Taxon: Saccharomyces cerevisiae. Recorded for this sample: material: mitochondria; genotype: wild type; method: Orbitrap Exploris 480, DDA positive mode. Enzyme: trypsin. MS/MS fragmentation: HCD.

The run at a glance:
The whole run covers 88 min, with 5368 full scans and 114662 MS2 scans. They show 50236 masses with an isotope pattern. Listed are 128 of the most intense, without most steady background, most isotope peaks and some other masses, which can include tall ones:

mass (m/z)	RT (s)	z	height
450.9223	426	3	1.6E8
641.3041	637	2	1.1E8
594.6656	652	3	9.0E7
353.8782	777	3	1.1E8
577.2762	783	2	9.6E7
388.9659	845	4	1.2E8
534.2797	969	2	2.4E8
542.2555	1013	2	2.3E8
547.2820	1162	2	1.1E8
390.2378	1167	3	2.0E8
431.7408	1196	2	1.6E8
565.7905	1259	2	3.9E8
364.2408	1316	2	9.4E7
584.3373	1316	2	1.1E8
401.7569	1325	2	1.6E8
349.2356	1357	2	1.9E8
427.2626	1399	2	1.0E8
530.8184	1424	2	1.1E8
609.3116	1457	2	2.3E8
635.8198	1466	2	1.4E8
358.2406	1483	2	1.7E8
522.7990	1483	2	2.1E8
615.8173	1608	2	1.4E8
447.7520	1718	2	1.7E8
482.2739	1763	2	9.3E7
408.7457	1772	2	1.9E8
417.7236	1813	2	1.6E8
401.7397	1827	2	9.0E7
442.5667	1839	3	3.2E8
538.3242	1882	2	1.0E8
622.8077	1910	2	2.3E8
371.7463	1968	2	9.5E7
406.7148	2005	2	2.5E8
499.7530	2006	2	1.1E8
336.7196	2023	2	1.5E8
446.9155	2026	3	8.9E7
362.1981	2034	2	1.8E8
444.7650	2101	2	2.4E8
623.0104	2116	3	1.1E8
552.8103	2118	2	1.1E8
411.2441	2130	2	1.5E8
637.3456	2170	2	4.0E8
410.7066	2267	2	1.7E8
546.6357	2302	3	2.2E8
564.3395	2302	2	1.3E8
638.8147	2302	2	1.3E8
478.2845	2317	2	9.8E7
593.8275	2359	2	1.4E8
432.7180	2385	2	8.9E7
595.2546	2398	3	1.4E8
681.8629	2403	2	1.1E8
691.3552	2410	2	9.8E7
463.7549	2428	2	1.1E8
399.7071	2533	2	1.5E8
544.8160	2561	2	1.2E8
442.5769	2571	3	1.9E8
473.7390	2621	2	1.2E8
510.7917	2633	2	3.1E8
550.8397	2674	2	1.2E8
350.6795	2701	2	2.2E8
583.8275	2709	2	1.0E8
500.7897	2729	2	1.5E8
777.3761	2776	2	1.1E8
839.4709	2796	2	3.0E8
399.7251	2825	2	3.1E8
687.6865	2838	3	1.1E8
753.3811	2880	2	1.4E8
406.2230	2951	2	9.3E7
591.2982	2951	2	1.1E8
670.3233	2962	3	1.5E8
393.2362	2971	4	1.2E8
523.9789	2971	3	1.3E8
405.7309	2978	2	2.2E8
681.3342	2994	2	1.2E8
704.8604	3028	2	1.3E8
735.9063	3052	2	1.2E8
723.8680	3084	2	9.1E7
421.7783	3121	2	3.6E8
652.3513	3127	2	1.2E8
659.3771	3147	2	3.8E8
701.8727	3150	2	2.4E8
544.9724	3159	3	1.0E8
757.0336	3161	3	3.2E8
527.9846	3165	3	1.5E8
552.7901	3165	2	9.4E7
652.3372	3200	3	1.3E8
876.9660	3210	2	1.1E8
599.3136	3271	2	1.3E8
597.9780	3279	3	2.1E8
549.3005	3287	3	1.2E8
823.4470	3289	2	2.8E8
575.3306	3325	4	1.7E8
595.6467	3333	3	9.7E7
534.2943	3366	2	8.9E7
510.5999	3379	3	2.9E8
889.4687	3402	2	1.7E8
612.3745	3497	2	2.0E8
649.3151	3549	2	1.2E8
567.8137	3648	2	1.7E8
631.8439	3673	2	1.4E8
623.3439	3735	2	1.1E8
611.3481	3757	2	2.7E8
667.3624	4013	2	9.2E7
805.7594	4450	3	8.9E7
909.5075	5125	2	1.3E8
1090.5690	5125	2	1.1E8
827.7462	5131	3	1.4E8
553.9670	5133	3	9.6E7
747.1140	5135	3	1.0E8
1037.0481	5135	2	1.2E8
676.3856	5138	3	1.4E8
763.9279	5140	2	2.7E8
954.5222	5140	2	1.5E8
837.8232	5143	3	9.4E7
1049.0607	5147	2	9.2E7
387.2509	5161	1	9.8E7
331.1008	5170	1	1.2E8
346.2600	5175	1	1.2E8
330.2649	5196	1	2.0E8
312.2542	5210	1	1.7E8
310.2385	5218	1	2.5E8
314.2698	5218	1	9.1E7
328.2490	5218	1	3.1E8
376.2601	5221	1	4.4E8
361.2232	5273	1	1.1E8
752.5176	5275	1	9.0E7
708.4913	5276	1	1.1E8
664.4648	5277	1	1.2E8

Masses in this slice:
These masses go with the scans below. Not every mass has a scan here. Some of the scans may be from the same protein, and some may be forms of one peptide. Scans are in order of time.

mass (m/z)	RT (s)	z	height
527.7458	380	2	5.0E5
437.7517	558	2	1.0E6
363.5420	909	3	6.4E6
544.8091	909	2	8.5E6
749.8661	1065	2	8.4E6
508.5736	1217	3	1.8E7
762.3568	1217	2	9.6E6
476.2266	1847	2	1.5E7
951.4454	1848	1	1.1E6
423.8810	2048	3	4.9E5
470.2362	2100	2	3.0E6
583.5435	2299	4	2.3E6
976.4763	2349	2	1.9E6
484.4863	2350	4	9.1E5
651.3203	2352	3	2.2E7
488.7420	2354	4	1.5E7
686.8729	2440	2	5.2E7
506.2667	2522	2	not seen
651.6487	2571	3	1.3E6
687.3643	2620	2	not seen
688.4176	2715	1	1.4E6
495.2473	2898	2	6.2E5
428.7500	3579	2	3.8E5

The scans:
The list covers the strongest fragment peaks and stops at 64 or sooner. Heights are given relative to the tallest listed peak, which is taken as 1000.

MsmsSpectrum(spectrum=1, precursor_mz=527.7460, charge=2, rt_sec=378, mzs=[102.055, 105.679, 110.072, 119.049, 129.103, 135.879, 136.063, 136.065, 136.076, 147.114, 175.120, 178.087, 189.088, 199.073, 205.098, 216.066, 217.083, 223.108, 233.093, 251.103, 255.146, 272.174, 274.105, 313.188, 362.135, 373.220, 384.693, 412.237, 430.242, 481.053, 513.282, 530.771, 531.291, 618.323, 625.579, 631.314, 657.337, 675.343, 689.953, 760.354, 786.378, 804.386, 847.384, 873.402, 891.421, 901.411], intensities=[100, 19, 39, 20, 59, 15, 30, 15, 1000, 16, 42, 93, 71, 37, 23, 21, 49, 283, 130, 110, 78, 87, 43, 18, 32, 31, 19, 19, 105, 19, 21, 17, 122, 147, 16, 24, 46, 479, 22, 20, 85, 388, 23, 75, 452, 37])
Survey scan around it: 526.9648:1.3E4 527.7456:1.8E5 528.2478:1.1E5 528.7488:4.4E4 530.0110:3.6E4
Marked peaks: 175.120 y(1) +R, 272.174 y(2) +P, 373.220 y(3) +T, 430.242 y(4) +G, 531.291 y(5) +T, 618.323 y(6) +S, 675.343 y(7) +G, 804.386 y(8) +E, 891.421 y(9) +S, 251.103 b(2) +YS, 255.146 y(2)-NH3, 513.282 y(5)-H2O, 657.337 y(7)-H2O, 786.378 y(8)-H2O, 873.402 y(9)-H2O, 233.093 b(2)-H2O, 362.135 b(3)-H2O, 223.108 a(2), 189.088 internal-ST, 199.073 internal-SE-H2O, 217.083 internal-SE, 274.105 internal-SEG, 102.055 Imm-E, 136.076 Imm-Y
Top hit: YSEGSTGTPR [99%]

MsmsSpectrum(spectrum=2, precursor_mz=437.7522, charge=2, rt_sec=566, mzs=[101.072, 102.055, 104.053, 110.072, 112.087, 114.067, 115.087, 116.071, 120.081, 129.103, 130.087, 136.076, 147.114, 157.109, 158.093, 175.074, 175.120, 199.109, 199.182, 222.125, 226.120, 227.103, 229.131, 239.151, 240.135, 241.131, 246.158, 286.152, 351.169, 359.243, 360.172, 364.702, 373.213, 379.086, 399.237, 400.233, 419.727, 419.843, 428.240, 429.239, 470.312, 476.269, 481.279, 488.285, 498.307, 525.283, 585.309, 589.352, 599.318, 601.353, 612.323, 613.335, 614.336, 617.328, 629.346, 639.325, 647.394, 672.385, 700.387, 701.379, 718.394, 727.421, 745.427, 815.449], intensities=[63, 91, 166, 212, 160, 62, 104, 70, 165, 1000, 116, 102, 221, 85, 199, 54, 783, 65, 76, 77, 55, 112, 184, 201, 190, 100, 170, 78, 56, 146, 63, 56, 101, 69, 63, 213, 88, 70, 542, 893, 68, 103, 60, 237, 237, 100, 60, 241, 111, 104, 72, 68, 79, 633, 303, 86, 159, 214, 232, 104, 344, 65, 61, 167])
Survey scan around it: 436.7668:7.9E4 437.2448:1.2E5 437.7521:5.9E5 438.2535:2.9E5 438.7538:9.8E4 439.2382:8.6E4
Marked peaks: 175.120 y(1) +R, 246.158 y(2) +A, 476.269 y(4) +VM, 589.352 y(5) +L, 718.394 y(6) +E, 286.152 b(2) +RE, 399.237 b(3) +L, 498.307 b(4) +V, 629.346 b(5) +M, 700.387 b(6) +A, 157.109 y(1)-H2O, 158.093 y(1)-NH3, 229.131 y(2)-NH3, 360.172 y(3)-NH3, 481.279 b(4)-NH3, 612.323 b(5)-NH3, 470.312 a(4), 601.353 a(5), 672.385 a(6), 429.239 p-NH3²⁺, 102.055 Imm-E, 104.053 Imm-M, 112.087 Imm-R-NH3
Top hit: RELVMAR [99%]

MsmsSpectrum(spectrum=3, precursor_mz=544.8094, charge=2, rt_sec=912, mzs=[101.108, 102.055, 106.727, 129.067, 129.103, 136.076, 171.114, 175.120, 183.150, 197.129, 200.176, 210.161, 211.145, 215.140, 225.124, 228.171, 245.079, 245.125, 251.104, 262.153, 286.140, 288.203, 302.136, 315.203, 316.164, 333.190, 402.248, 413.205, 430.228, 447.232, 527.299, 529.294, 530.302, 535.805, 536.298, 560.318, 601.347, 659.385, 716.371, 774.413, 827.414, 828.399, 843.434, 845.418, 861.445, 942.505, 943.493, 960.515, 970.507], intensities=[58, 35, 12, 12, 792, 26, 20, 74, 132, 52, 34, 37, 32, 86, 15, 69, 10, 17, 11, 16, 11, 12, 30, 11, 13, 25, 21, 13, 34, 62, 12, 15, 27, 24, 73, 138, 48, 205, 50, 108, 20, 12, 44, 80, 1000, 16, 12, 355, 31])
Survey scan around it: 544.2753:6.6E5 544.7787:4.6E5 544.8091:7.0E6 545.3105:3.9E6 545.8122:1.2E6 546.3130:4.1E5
Marked peaks: 175.120 y(1) +R, 262.153 y(2) +S, 333.190 y(3) +A, 447.232 y(4) +N, 560.318 y(5) +L, 659.385 y(6) +V, 774.413 y(7) +D, 861.445 y(8) +S, 960.515 y(9) +V, 228.171 b(2) +KV, 315.203 b(3) +S, 430.228 b(4) +D, 529.294 b(5) +V, 245.125 y(2)-NH3, 316.164 y(3)-NH3, 843.434 y(8)-H2O, 942.505 y(9)-H2O, 943.493 y(9)-NH3, 210.161 b(2)-H2O, 211.145 b(2)-NH3, 413.205 b(4)-NH3, 101.108 a(1), 200.176 a(2), 535.805 p-H2O²⁺, 536.298 p-NH3²⁺, 302.136 internal-VSD
Top hit: KVSDVLNASR [99%]
Probable co-eluting peptide: EIEDAQNIR, 2+, precursor 544.27. Ions: 288.203 y(2), 402.248 y(3), 601.347 y(5), 716.371 y(6), 845.418 y(7)

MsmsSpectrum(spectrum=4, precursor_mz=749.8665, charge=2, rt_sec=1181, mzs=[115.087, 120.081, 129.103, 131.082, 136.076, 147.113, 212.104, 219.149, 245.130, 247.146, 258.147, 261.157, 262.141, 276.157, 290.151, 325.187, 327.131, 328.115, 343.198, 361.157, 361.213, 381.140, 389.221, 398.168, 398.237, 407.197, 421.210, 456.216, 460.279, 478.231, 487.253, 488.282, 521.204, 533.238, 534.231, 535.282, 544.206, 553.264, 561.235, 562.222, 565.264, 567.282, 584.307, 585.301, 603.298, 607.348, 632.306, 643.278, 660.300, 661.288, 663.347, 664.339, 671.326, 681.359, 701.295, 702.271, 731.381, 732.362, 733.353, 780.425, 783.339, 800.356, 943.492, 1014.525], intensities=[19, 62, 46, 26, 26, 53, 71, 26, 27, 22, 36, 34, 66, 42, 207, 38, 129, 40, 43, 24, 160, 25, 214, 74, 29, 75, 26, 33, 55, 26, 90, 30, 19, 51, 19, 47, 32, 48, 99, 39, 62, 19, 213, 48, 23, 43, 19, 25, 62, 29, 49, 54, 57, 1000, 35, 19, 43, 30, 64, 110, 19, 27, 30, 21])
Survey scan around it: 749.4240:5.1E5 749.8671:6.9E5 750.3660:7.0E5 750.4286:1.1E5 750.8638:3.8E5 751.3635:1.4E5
Marked peaks: 147.113 y(1) +K, 261.157 y(2) +N, 487.253 y(4) +PE, 584.307 y(5) +P, 681.359 y(6) +P, 780.425 y(7) +V, 943.492 y(8) +Y, 1014.525 y(9) +A, 129.103 y(1)-H2O, 567.282 y(5)-NH3, 663.347 y(6)-H2O, 664.339 y(6)-NH3, 701.295 b(7)-H2O, 702.271 b(7)-NH3, 800.356 b(8)-H2O, 131.082 a(2), 212.104 internal-PN, 327.131 internal-PND, 398.168 internal-PNDA, 421.210 internal-PPPE, 561.235 internal-PNDAY, 660.300 internal-PNDAYV, 136.076 Imm-Y
Top hit: GTPNDAYVPPPENK [99%]

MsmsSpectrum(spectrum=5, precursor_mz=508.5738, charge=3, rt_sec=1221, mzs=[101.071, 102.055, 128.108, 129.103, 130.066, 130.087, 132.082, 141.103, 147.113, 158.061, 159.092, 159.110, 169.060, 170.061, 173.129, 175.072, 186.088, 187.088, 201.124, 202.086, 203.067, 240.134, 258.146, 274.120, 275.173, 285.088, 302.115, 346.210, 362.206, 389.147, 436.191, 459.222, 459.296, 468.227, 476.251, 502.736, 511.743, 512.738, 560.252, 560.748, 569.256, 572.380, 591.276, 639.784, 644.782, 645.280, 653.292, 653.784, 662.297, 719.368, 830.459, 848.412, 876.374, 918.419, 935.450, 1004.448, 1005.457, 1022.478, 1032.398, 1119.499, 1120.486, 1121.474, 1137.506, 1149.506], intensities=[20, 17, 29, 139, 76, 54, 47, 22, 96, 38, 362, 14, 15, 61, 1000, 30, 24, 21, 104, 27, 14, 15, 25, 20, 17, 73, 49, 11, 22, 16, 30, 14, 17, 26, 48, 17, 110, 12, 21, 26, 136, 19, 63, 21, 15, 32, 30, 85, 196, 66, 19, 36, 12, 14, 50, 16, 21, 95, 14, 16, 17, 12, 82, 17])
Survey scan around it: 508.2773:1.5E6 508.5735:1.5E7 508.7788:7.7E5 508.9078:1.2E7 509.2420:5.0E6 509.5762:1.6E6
Marked peaks: 147.113 y(1) +K, 275.173 y(2) +Q, 362.206 y(3) +S, 476.251 y(4) +N, 591.276 y(5) +D, 719.368 y(6) +K, 848.412 y(7) +E, 935.450 y(8) +S, 468.227 y(8)²⁺, 1022.478 y(9) +S, 511.743 y(9)²⁺, 1137.506 y(10) +D, 569.256 y(10)²⁺, 662.297 y(11)²⁺ +W, 201.124 b(2) +SL, 129.103 y(1)-H2O, 130.087 y(1)-NH3, 258.146 y(2)-NH3, 459.222 y(4)-NH3, 918.419 y(8)-NH3, 1005.457 y(9)-NH3, 502.736 y(9)-H2O²⁺, 1119.499 y(10)-H2O, 1120.486 y(10)-NH3, 560.252 y(10)-H2O²⁺, 560.748 y(10)-NH3²⁺, 653.292 y(11)-H2O²⁺, 653.784 y(11)-NH3²⁺, 173.129 a(2), 175.072 internal-SS, 203.067 internal-DS, 274.120 internal-WD-CO, 302.115 internal-WD, 389.147 internal-WDS, 101.071 Imm-Q, 102.055 Imm-E, 159.092 Imm-W
Top hit: SLWDSSEKDNSQK [99%]
Probable co-eluting peptide: ANEELLQAK, 2+, precursor 508.28. Ions: 186.088 b(2), 346.210 y(3), 459.296 y(4), 572.380 y(5), 830.459 y(7)

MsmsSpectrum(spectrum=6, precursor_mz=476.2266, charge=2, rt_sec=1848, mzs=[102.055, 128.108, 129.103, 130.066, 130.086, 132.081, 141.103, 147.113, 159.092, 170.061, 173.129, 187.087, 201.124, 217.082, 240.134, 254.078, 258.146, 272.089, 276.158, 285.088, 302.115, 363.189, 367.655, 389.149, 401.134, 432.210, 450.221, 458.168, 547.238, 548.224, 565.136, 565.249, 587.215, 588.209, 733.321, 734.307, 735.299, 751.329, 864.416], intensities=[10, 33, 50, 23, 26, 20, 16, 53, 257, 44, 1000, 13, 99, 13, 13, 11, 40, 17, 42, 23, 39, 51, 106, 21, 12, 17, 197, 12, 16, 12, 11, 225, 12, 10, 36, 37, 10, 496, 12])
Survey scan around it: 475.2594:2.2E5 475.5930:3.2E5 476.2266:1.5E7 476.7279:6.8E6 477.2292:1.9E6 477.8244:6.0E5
Against scan 5, the neutral mass is about 572.26 Da lighter. Shared peaks include that scan's b(2) and y(1). Shifted by that mass: scan 5's y(7) to 276.158 (y(2) here), y(8) to 363.189 (y(3) here), y(9) to 450.221 (y(4) here), y(10) to 565.249 (y(5) here).
Marked peaks: 147.113 y(1) +K, 276.158 y(2) +E, 363.189 y(3) +S, 450.221 y(4) +S, 565.249 y(5) +D, 751.329 y(6) +W, 864.416 y(7) +L, 201.124 b(2) +SL, 129.103 y(1)-H2O, 130.086 y(1)-NH3, 258.146 y(2)-H2O, 432.210 y(4)-H2O, 547.238 y(5)-H2O, 548.224 y(5)-NH3, 733.321 y(6)-H2O, 734.307 y(6)-NH3, 367.655 y(6)-NH3²⁺, 173.129 a(2), 217.082 internal-SE, 302.115 internal-WD, 389.149 internal-WDS, 102.055 Imm-E, 159.092 Imm-W
Top hit: SLWDSSEK [99%]

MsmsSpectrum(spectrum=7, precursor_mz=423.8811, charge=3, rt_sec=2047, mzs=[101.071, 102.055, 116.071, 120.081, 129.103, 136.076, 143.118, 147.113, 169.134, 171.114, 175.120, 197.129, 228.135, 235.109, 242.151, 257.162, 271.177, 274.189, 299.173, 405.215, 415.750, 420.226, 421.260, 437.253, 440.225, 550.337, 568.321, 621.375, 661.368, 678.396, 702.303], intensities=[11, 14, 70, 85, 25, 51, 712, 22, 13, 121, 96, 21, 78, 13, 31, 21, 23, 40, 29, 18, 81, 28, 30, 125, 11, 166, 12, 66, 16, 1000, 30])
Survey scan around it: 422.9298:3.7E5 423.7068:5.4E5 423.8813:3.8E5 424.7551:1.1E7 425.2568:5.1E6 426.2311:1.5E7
Marked peaks: 175.120 y(1) +R, 274.189 y(2) +V, 421.260 y(3) +F, 568.321 y(4) +F, 702.303 b(6), 257.162 y(2)-NH3, 440.225 b(4)-H2O, 102.055 a(1), 120.081 Imm-F
Top hit: ERATEDFFVR [90%]

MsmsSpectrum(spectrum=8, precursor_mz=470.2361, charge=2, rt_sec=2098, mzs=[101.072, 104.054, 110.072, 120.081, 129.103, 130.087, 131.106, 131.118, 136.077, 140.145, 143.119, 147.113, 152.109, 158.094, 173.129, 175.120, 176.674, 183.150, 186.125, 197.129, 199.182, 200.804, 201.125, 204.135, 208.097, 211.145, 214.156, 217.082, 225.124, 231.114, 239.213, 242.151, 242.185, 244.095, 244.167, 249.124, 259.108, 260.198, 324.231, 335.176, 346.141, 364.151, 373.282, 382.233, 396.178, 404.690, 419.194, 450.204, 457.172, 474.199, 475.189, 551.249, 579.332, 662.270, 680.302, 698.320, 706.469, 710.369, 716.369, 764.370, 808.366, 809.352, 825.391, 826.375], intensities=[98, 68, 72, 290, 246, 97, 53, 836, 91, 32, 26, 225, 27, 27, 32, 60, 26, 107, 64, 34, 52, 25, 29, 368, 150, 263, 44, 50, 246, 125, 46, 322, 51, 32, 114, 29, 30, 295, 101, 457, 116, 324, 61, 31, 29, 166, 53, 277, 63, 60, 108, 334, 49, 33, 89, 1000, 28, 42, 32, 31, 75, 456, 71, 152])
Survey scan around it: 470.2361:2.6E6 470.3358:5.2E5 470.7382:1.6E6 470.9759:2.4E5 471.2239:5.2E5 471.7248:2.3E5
Marked peaks: 147.113 y(1) +K, 204.135 y(2) +G, 335.176 y(3) +M, 450.204 y(4) +D, 551.249 y(5) +T, 698.320 y(6) +F, 826.375 y(7) +Q, 242.151 b(2) +LQ, 129.103 y(1)-H2O, 130.087 y(1)-NH3, 186.125 y(2)-H2O, 808.366 y(7)-H2O, 809.352 y(7)-NH3, 404.690 y(7)-H2O²⁺, 225.124 b(2)-NH3, 214.156 a(2), 217.082 internal-TD, 231.114 internal-FT-H2O, 249.124 internal-FT, 346.141 internal-FTD-H2O, 364.151 internal-FTD, 101.072 Imm-Q, 104.054 Imm-M, 120.081 Imm-F
Top hit: LQFTDMGK [99%]

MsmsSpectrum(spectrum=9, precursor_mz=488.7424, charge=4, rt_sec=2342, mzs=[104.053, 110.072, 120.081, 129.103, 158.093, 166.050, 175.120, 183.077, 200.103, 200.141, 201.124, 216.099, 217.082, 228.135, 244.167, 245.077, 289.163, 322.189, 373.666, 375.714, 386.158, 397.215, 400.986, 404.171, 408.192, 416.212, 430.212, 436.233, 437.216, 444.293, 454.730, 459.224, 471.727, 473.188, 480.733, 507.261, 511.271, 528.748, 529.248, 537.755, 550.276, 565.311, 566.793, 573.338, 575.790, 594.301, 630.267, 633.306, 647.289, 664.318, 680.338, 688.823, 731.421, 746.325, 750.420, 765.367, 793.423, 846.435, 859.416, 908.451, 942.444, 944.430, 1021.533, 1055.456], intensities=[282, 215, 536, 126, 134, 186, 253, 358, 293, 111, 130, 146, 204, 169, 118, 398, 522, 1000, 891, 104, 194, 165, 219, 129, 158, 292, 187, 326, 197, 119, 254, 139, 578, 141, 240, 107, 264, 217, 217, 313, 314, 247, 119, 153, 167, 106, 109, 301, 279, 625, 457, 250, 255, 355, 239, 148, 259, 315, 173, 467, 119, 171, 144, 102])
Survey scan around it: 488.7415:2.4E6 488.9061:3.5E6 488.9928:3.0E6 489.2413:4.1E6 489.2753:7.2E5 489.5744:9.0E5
Marked peaks: 175.120 y(1) +R, 289.163 y(3) +GG, 436.233 y(4) +F, 550.276 y(5) +N, 664.318 y(6) +N, 765.367 y(7) +T, 404.171 b(3) +HEH, 746.325 b(6) +LND, 373.666 b(6)²⁺, 859.416 b(7) +I, 430.212 b(7)²⁺, 480.733 b(8)²⁺ +T, 537.755 b(9)²⁺ +N, 594.301 b(10)²⁺ +L, 158.093 y(1)-NH3, 647.289 y(6)-NH3, 386.158 b(3)-H2O, 942.444 b(8)-H2O, 471.727 b(8)-H2O²⁺, 528.748 b(9)-H2O²⁺, 200.141 internal-LN-CO, 216.099 internal-TN, 228.135 internal-LN, 110.072 Imm-H, 120.081 Imm-F, 529.248 b(9)-H2O²⁺+i
Top hit: HEHLNDITNLTNNFGGR [99%]
Probable co-eluting peptide: AQDELDIDKDFR, 3+, precursor 488.91. Ions: 200.103 b(2), 322.189 y(2), 437.216 y(3), 565.311 y(4), 680.338 y(5), 793.423 y(6), 908.451 y(7), 1021.533 y(8)

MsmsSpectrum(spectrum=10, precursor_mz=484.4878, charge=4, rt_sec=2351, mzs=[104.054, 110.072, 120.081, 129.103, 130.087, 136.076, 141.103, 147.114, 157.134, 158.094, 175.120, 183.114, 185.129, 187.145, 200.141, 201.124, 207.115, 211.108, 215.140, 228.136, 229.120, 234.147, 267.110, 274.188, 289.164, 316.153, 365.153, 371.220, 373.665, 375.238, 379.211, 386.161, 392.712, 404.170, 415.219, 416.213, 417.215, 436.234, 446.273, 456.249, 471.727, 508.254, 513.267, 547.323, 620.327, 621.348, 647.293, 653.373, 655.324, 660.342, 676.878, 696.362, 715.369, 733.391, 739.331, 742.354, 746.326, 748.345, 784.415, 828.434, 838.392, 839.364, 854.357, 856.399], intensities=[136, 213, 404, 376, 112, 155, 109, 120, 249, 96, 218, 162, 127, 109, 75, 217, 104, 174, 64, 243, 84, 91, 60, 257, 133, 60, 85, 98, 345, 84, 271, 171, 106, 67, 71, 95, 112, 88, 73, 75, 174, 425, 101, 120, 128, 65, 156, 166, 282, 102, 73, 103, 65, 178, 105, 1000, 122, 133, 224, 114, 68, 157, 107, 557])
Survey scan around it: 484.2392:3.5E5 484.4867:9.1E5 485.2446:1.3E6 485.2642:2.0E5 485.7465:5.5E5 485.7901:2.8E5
Marked peaks: 175.120 y(1) +R, 289.164 y(3) +GG, 436.234 y(4) +F, 647.293 y(6) +NN[Ammonia-loss], 748.345 y(7) +T, 267.110 b(2) +HE, 404.170 b(3) +H, 316.153 b(5)²⁺ +LN, 746.326 b(6) +D, 373.665 b(6)²⁺, 158.094 y(1)-NH3, 386.161 b(3)-H2O, 365.153 b(6)-NH3²⁺, 471.727 b(8)-H2O²⁺, 456.249 internal-LNDI, 110.072 Imm-H, 120.081 Imm-F
Top hit: HEHLNDITNLTNN[Ammonia-loss]FGGR [35%]; else HEHLNDITNLTN[Ammonia-loss]NFGGR [35%]
These differ only in where the modification sits.

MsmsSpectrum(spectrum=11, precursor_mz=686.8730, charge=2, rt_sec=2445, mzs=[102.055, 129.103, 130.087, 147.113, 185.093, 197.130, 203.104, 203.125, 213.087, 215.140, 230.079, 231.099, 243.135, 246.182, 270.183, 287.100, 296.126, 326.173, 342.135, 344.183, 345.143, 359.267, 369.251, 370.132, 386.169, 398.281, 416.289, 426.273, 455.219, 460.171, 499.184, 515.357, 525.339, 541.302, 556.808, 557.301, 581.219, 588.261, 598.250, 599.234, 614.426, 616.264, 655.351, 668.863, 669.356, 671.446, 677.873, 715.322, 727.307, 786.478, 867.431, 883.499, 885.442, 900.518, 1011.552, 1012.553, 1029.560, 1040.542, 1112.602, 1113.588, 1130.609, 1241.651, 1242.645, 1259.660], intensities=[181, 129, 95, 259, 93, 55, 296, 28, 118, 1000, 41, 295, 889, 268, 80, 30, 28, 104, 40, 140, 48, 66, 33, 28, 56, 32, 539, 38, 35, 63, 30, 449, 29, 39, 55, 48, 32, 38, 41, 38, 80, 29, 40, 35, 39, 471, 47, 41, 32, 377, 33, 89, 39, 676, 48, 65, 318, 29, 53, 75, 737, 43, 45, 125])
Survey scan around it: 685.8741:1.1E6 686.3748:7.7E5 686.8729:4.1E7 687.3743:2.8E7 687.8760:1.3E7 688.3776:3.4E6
Marked peaks: 147.113 y(1) +K, 246.182 y(2) +V, 359.267 y(3) +L, 416.289 y(4) +G, 515.357 y(5) +V, 614.426 y(6) +V, 671.446 y(7) +G, 786.478 y(8) +D, 900.518 y(9) +N, 1029.560 y(10) +E, 1130.609 y(11) +T, 1259.660 y(12) +E, 243.135 b(2) +LE, 344.183 b(3) +T, 129.103 y(1)-H2O, 130.087 y(1)-NH3, 883.499 y(9)-NH3, 1011.552 y(10)-H2O, 1112.602 y(11)-H2O, 1113.588 y(11)-NH3, 556.808 y(11)-H2O²⁺, 557.301 y(11)-NH3²⁺, 1241.651 y(12)-H2O, 326.173 b(3)-H2O, 455.219 b(4)-H2O, 215.140 a(2), 677.873 p-H2O²⁺, 203.104 internal-ET-CO, 213.087 internal-ET-H2O, 230.079 internal-ND, 231.099 internal-ET, 270.183 internal-VGL, 287.100 internal-NDG, 345.143 internal-TEN, 369.251 internal-VVGL, 386.169 internal-NDGV, 460.171 internal-TEND, 102.055 Imm-E, 1242.645 y(12)-H2O+i
Top hit: LETENDGVVGLVK [99%]

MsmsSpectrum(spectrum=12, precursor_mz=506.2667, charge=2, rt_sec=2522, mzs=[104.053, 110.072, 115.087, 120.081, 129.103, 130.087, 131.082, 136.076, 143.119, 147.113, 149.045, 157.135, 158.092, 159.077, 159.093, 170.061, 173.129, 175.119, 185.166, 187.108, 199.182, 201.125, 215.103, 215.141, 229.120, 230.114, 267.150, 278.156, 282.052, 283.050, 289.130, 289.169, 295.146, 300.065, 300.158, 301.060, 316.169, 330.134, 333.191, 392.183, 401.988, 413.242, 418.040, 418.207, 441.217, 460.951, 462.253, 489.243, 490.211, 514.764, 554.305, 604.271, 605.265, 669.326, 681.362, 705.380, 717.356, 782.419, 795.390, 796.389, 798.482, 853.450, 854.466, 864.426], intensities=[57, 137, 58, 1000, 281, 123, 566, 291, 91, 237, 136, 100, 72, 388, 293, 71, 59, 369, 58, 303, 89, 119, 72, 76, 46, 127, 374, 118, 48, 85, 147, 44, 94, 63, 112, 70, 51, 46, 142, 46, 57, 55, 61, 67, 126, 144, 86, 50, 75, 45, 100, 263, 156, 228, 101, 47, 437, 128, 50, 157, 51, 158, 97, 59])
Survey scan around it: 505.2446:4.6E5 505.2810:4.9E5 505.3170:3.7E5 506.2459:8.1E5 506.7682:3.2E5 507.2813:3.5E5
Marked peaks: 147.113 y(1) +K, 278.156 y(2) +M, 441.217 y(3) +Y, 554.305 y(4) +L, 669.326 y(5) +D, 782.419 y(6) +I, 853.450 y(7) +A, 159.077 b(2) +SA, 230.114 b(3) +A, 129.103 y(1)-H2O, 130.087 y(1)-NH3, 131.082 a(2), 300.158 internal-AID, 392.183 internal-DLY, 413.242 internal-AIDL, 104.053 Imm-M, 136.076 Imm-Y
Top hit: SAAIDLYMK [99%]

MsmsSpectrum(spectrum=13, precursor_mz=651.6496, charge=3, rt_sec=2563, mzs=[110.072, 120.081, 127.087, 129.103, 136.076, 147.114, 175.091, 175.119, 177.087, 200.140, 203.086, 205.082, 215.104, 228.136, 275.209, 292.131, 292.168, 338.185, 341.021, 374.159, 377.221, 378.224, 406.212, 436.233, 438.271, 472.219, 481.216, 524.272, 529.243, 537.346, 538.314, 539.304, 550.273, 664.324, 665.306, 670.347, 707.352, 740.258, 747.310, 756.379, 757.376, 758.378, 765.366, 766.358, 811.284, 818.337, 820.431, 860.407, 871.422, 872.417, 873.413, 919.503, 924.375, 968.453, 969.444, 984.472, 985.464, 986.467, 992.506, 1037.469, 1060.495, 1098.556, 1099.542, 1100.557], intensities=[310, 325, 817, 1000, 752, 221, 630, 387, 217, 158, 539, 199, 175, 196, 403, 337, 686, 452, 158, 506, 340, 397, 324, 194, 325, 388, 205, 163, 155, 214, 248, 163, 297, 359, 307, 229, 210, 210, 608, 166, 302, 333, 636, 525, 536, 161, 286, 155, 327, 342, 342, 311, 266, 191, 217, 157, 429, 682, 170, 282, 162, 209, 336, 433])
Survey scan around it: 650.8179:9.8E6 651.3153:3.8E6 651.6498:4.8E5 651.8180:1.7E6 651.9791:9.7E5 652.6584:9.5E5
Against scan 9, this peptide measures about 0.99 Da heavier. Shared peaks include scan 9's y(1), y(4), y(5), y(6) and y(7). Moved by the same mass, divided by the ion's charge: that scan's b(6) to 747.310, b(6)²⁺ to 374.159, b(7) to 860.407, b(8)²⁺ to 481.216.
Marked peaks: 175.119 y(1) +R, 436.233 y(4) +FGG, 550.273 y(5) +N, 664.324 y(6) +N, 765.366 y(7) +T, 992.506 y(9) +NL, 747.310 b(6), 374.159 b(6)²⁺, 860.407 b(7) +I, 481.216 b(8)²⁺ +T, 472.219 b(8)-H2O²⁺, 529.243 b(9)-H2O²⁺, 110.072 Imm-H, 120.081 Imm-F
Top hit: HEHLN[Deamidated]DITNLTNNFGGR [80%]

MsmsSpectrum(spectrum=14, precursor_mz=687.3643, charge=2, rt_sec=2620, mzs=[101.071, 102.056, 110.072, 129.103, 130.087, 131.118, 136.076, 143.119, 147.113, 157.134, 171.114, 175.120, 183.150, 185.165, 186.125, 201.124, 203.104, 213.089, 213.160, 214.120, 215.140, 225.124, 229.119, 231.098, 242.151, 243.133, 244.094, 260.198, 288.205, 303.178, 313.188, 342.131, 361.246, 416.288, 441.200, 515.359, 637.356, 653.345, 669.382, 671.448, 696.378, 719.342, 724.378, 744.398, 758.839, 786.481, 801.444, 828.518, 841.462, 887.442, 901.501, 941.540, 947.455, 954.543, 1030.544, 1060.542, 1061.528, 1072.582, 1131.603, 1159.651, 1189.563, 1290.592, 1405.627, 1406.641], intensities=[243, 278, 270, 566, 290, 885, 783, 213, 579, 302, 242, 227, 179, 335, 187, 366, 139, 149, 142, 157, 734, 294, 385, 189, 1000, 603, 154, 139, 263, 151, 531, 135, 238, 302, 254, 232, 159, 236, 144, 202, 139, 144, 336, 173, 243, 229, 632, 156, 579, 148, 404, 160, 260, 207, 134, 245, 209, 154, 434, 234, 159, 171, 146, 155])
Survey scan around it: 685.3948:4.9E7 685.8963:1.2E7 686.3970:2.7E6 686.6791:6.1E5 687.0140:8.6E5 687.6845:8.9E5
Against scan 11, the neutral mass is about 0.98 Da heavier. Recurring here: that scan's b(2), y(1), y(4), y(5), y(7) and y(8). Moved by the same mass: scan 11's y(9) to 901.501, y(10) to 1030.544.
Marked peaks: 147.113 y(1) +K, 416.288 y(4) +GLV, 515.359 y(5) +V, 671.448 y(7) +GV, 786.481 y(8) +D, 901.501 y(9) +N[Deamidated], 1030.544 y(10) +E, 243.133 b(2) +LE, 129.103 y(1)-H2O, 130.087 y(1)-NH3, 225.124 b(2)-H2O, 215.140 a(2), 313.188 internal-GVVG, 102.056 Imm-E
Top hit: LETEN[Deamidated]DGVVGLVK [98%]

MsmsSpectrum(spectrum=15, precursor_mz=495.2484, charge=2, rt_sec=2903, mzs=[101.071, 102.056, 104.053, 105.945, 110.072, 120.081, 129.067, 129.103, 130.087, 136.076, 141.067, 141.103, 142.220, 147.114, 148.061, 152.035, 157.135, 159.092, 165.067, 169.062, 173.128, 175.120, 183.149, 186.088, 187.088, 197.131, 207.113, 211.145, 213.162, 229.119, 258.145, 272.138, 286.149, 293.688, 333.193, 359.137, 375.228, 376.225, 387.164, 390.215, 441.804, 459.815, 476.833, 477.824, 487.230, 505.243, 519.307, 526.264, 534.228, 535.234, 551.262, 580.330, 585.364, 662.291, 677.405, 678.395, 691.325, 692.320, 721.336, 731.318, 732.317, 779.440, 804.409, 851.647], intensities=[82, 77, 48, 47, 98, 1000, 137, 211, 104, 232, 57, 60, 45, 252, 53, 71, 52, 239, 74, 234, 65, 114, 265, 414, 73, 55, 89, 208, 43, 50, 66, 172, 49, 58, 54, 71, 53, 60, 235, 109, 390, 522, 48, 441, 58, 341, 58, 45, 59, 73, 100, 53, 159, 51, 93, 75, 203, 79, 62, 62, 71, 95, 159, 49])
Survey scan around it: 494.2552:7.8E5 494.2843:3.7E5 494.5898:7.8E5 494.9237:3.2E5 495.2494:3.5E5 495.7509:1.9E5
Marked peaks: no assignments
Top hit: unidentified

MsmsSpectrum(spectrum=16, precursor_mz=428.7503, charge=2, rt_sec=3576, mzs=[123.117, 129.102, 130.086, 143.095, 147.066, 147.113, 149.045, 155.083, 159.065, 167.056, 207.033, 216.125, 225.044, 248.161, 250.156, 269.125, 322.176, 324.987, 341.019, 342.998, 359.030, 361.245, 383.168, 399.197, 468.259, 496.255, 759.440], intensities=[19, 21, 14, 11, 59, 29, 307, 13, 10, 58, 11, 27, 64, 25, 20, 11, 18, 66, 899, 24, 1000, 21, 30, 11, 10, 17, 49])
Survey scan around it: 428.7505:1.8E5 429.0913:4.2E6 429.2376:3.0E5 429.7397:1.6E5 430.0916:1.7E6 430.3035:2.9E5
Marked peaks: 147.113 y(1) +K, 248.161 y(2) +T, 361.245 y(3) +L, 759.440 y(7), 155.083 b(2) +PG, 269.125 b(3) +N, 383.168 b(4) +N, 496.255 b(5) +I, 129.102 y(1)-H2O, 130.086 y(1)-NH3, 468.259 a(5)
Top hit: PGNNILTK [90%]

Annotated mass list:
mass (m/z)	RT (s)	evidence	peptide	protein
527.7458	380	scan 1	YSEGSTGTPR	INH1
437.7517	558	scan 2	RELVMAR	ILV6
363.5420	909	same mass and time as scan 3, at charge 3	KVSDVLNASR	ATP4
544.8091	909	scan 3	KVSDVLNASR	ATP4
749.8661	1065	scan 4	GTPNDAYVPPPENK	SDH4
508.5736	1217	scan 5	SLWDSSEKDNSQK	SDH4
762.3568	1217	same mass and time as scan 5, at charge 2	SLWDSSEKDNSQK	SDH4
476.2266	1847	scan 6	SLWDSSEK	SDH4
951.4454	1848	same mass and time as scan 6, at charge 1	SLWDSSEK	SDH4
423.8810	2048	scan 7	ERATEDFFVR	INH1
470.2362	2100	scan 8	LQFTDMGK	TIM22
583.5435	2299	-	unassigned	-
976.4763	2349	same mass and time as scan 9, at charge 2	HEHLNDITNLTNNFGGR	ILV6
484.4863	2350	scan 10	HEHLNDITNLTNN[Ammonia-loss]FGGR (only a guess)	ILV6, if the peptide is right
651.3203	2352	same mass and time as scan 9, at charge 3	HEHLNDITNLTNNFGGR	ILV6
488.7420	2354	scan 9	HEHLNDITNLTNNFGGR	ILV6
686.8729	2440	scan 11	LETENDGVVGLVK	SDH4
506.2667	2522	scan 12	SAAIDLYMK	TIM22
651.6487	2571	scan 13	HEHLN[Deamidated]DITNLTNNFGGR (uncertain)	ILV6, if the peptide is right
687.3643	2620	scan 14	LETEN[Deamidated]DGVVGLVK	SDH4
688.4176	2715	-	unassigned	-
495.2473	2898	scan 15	unassigned	-
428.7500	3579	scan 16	PGNNILTK	ATP4

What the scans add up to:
- Scans 1 and 7: 2 peptides of F(1)-ATPase inhibitor IF(1), mitochondrial (INH1, P01097). These scans cover residues 22-31 and 43-52 of its 85 residues.
- Scans 2 and 9: 2 peptides of Acetolactate synthase small subunit, mitochondrial (ILV6, P25605). These scans cover residues 159-165 and 219-235 of its 309 residues. Scans 10 and 13 may belong here too.
- Scans 3 and 16: 2 peptides of ATP synthase subunit 4, mitochondrial (ATP4, P05626). These scans cover residues 58-65 and 122-131 of its 244 residues.
- Scans 4, 5, 6, 11 and 14: 4 peptides of Succinate dehydrogenase [ubiquinone] cytochrome b small subunit, mitochondrial (SDH4, P37298). These scans cover residues 49-62 and 151-176 of its 181 residues.
- Scans 8 and 12: 2 peptides of Mitochondrial import inner membrane translocase subunit TIM22 (TIM22, Q12328). These scans cover residues 113-120 and 186-194 of its 207 residues.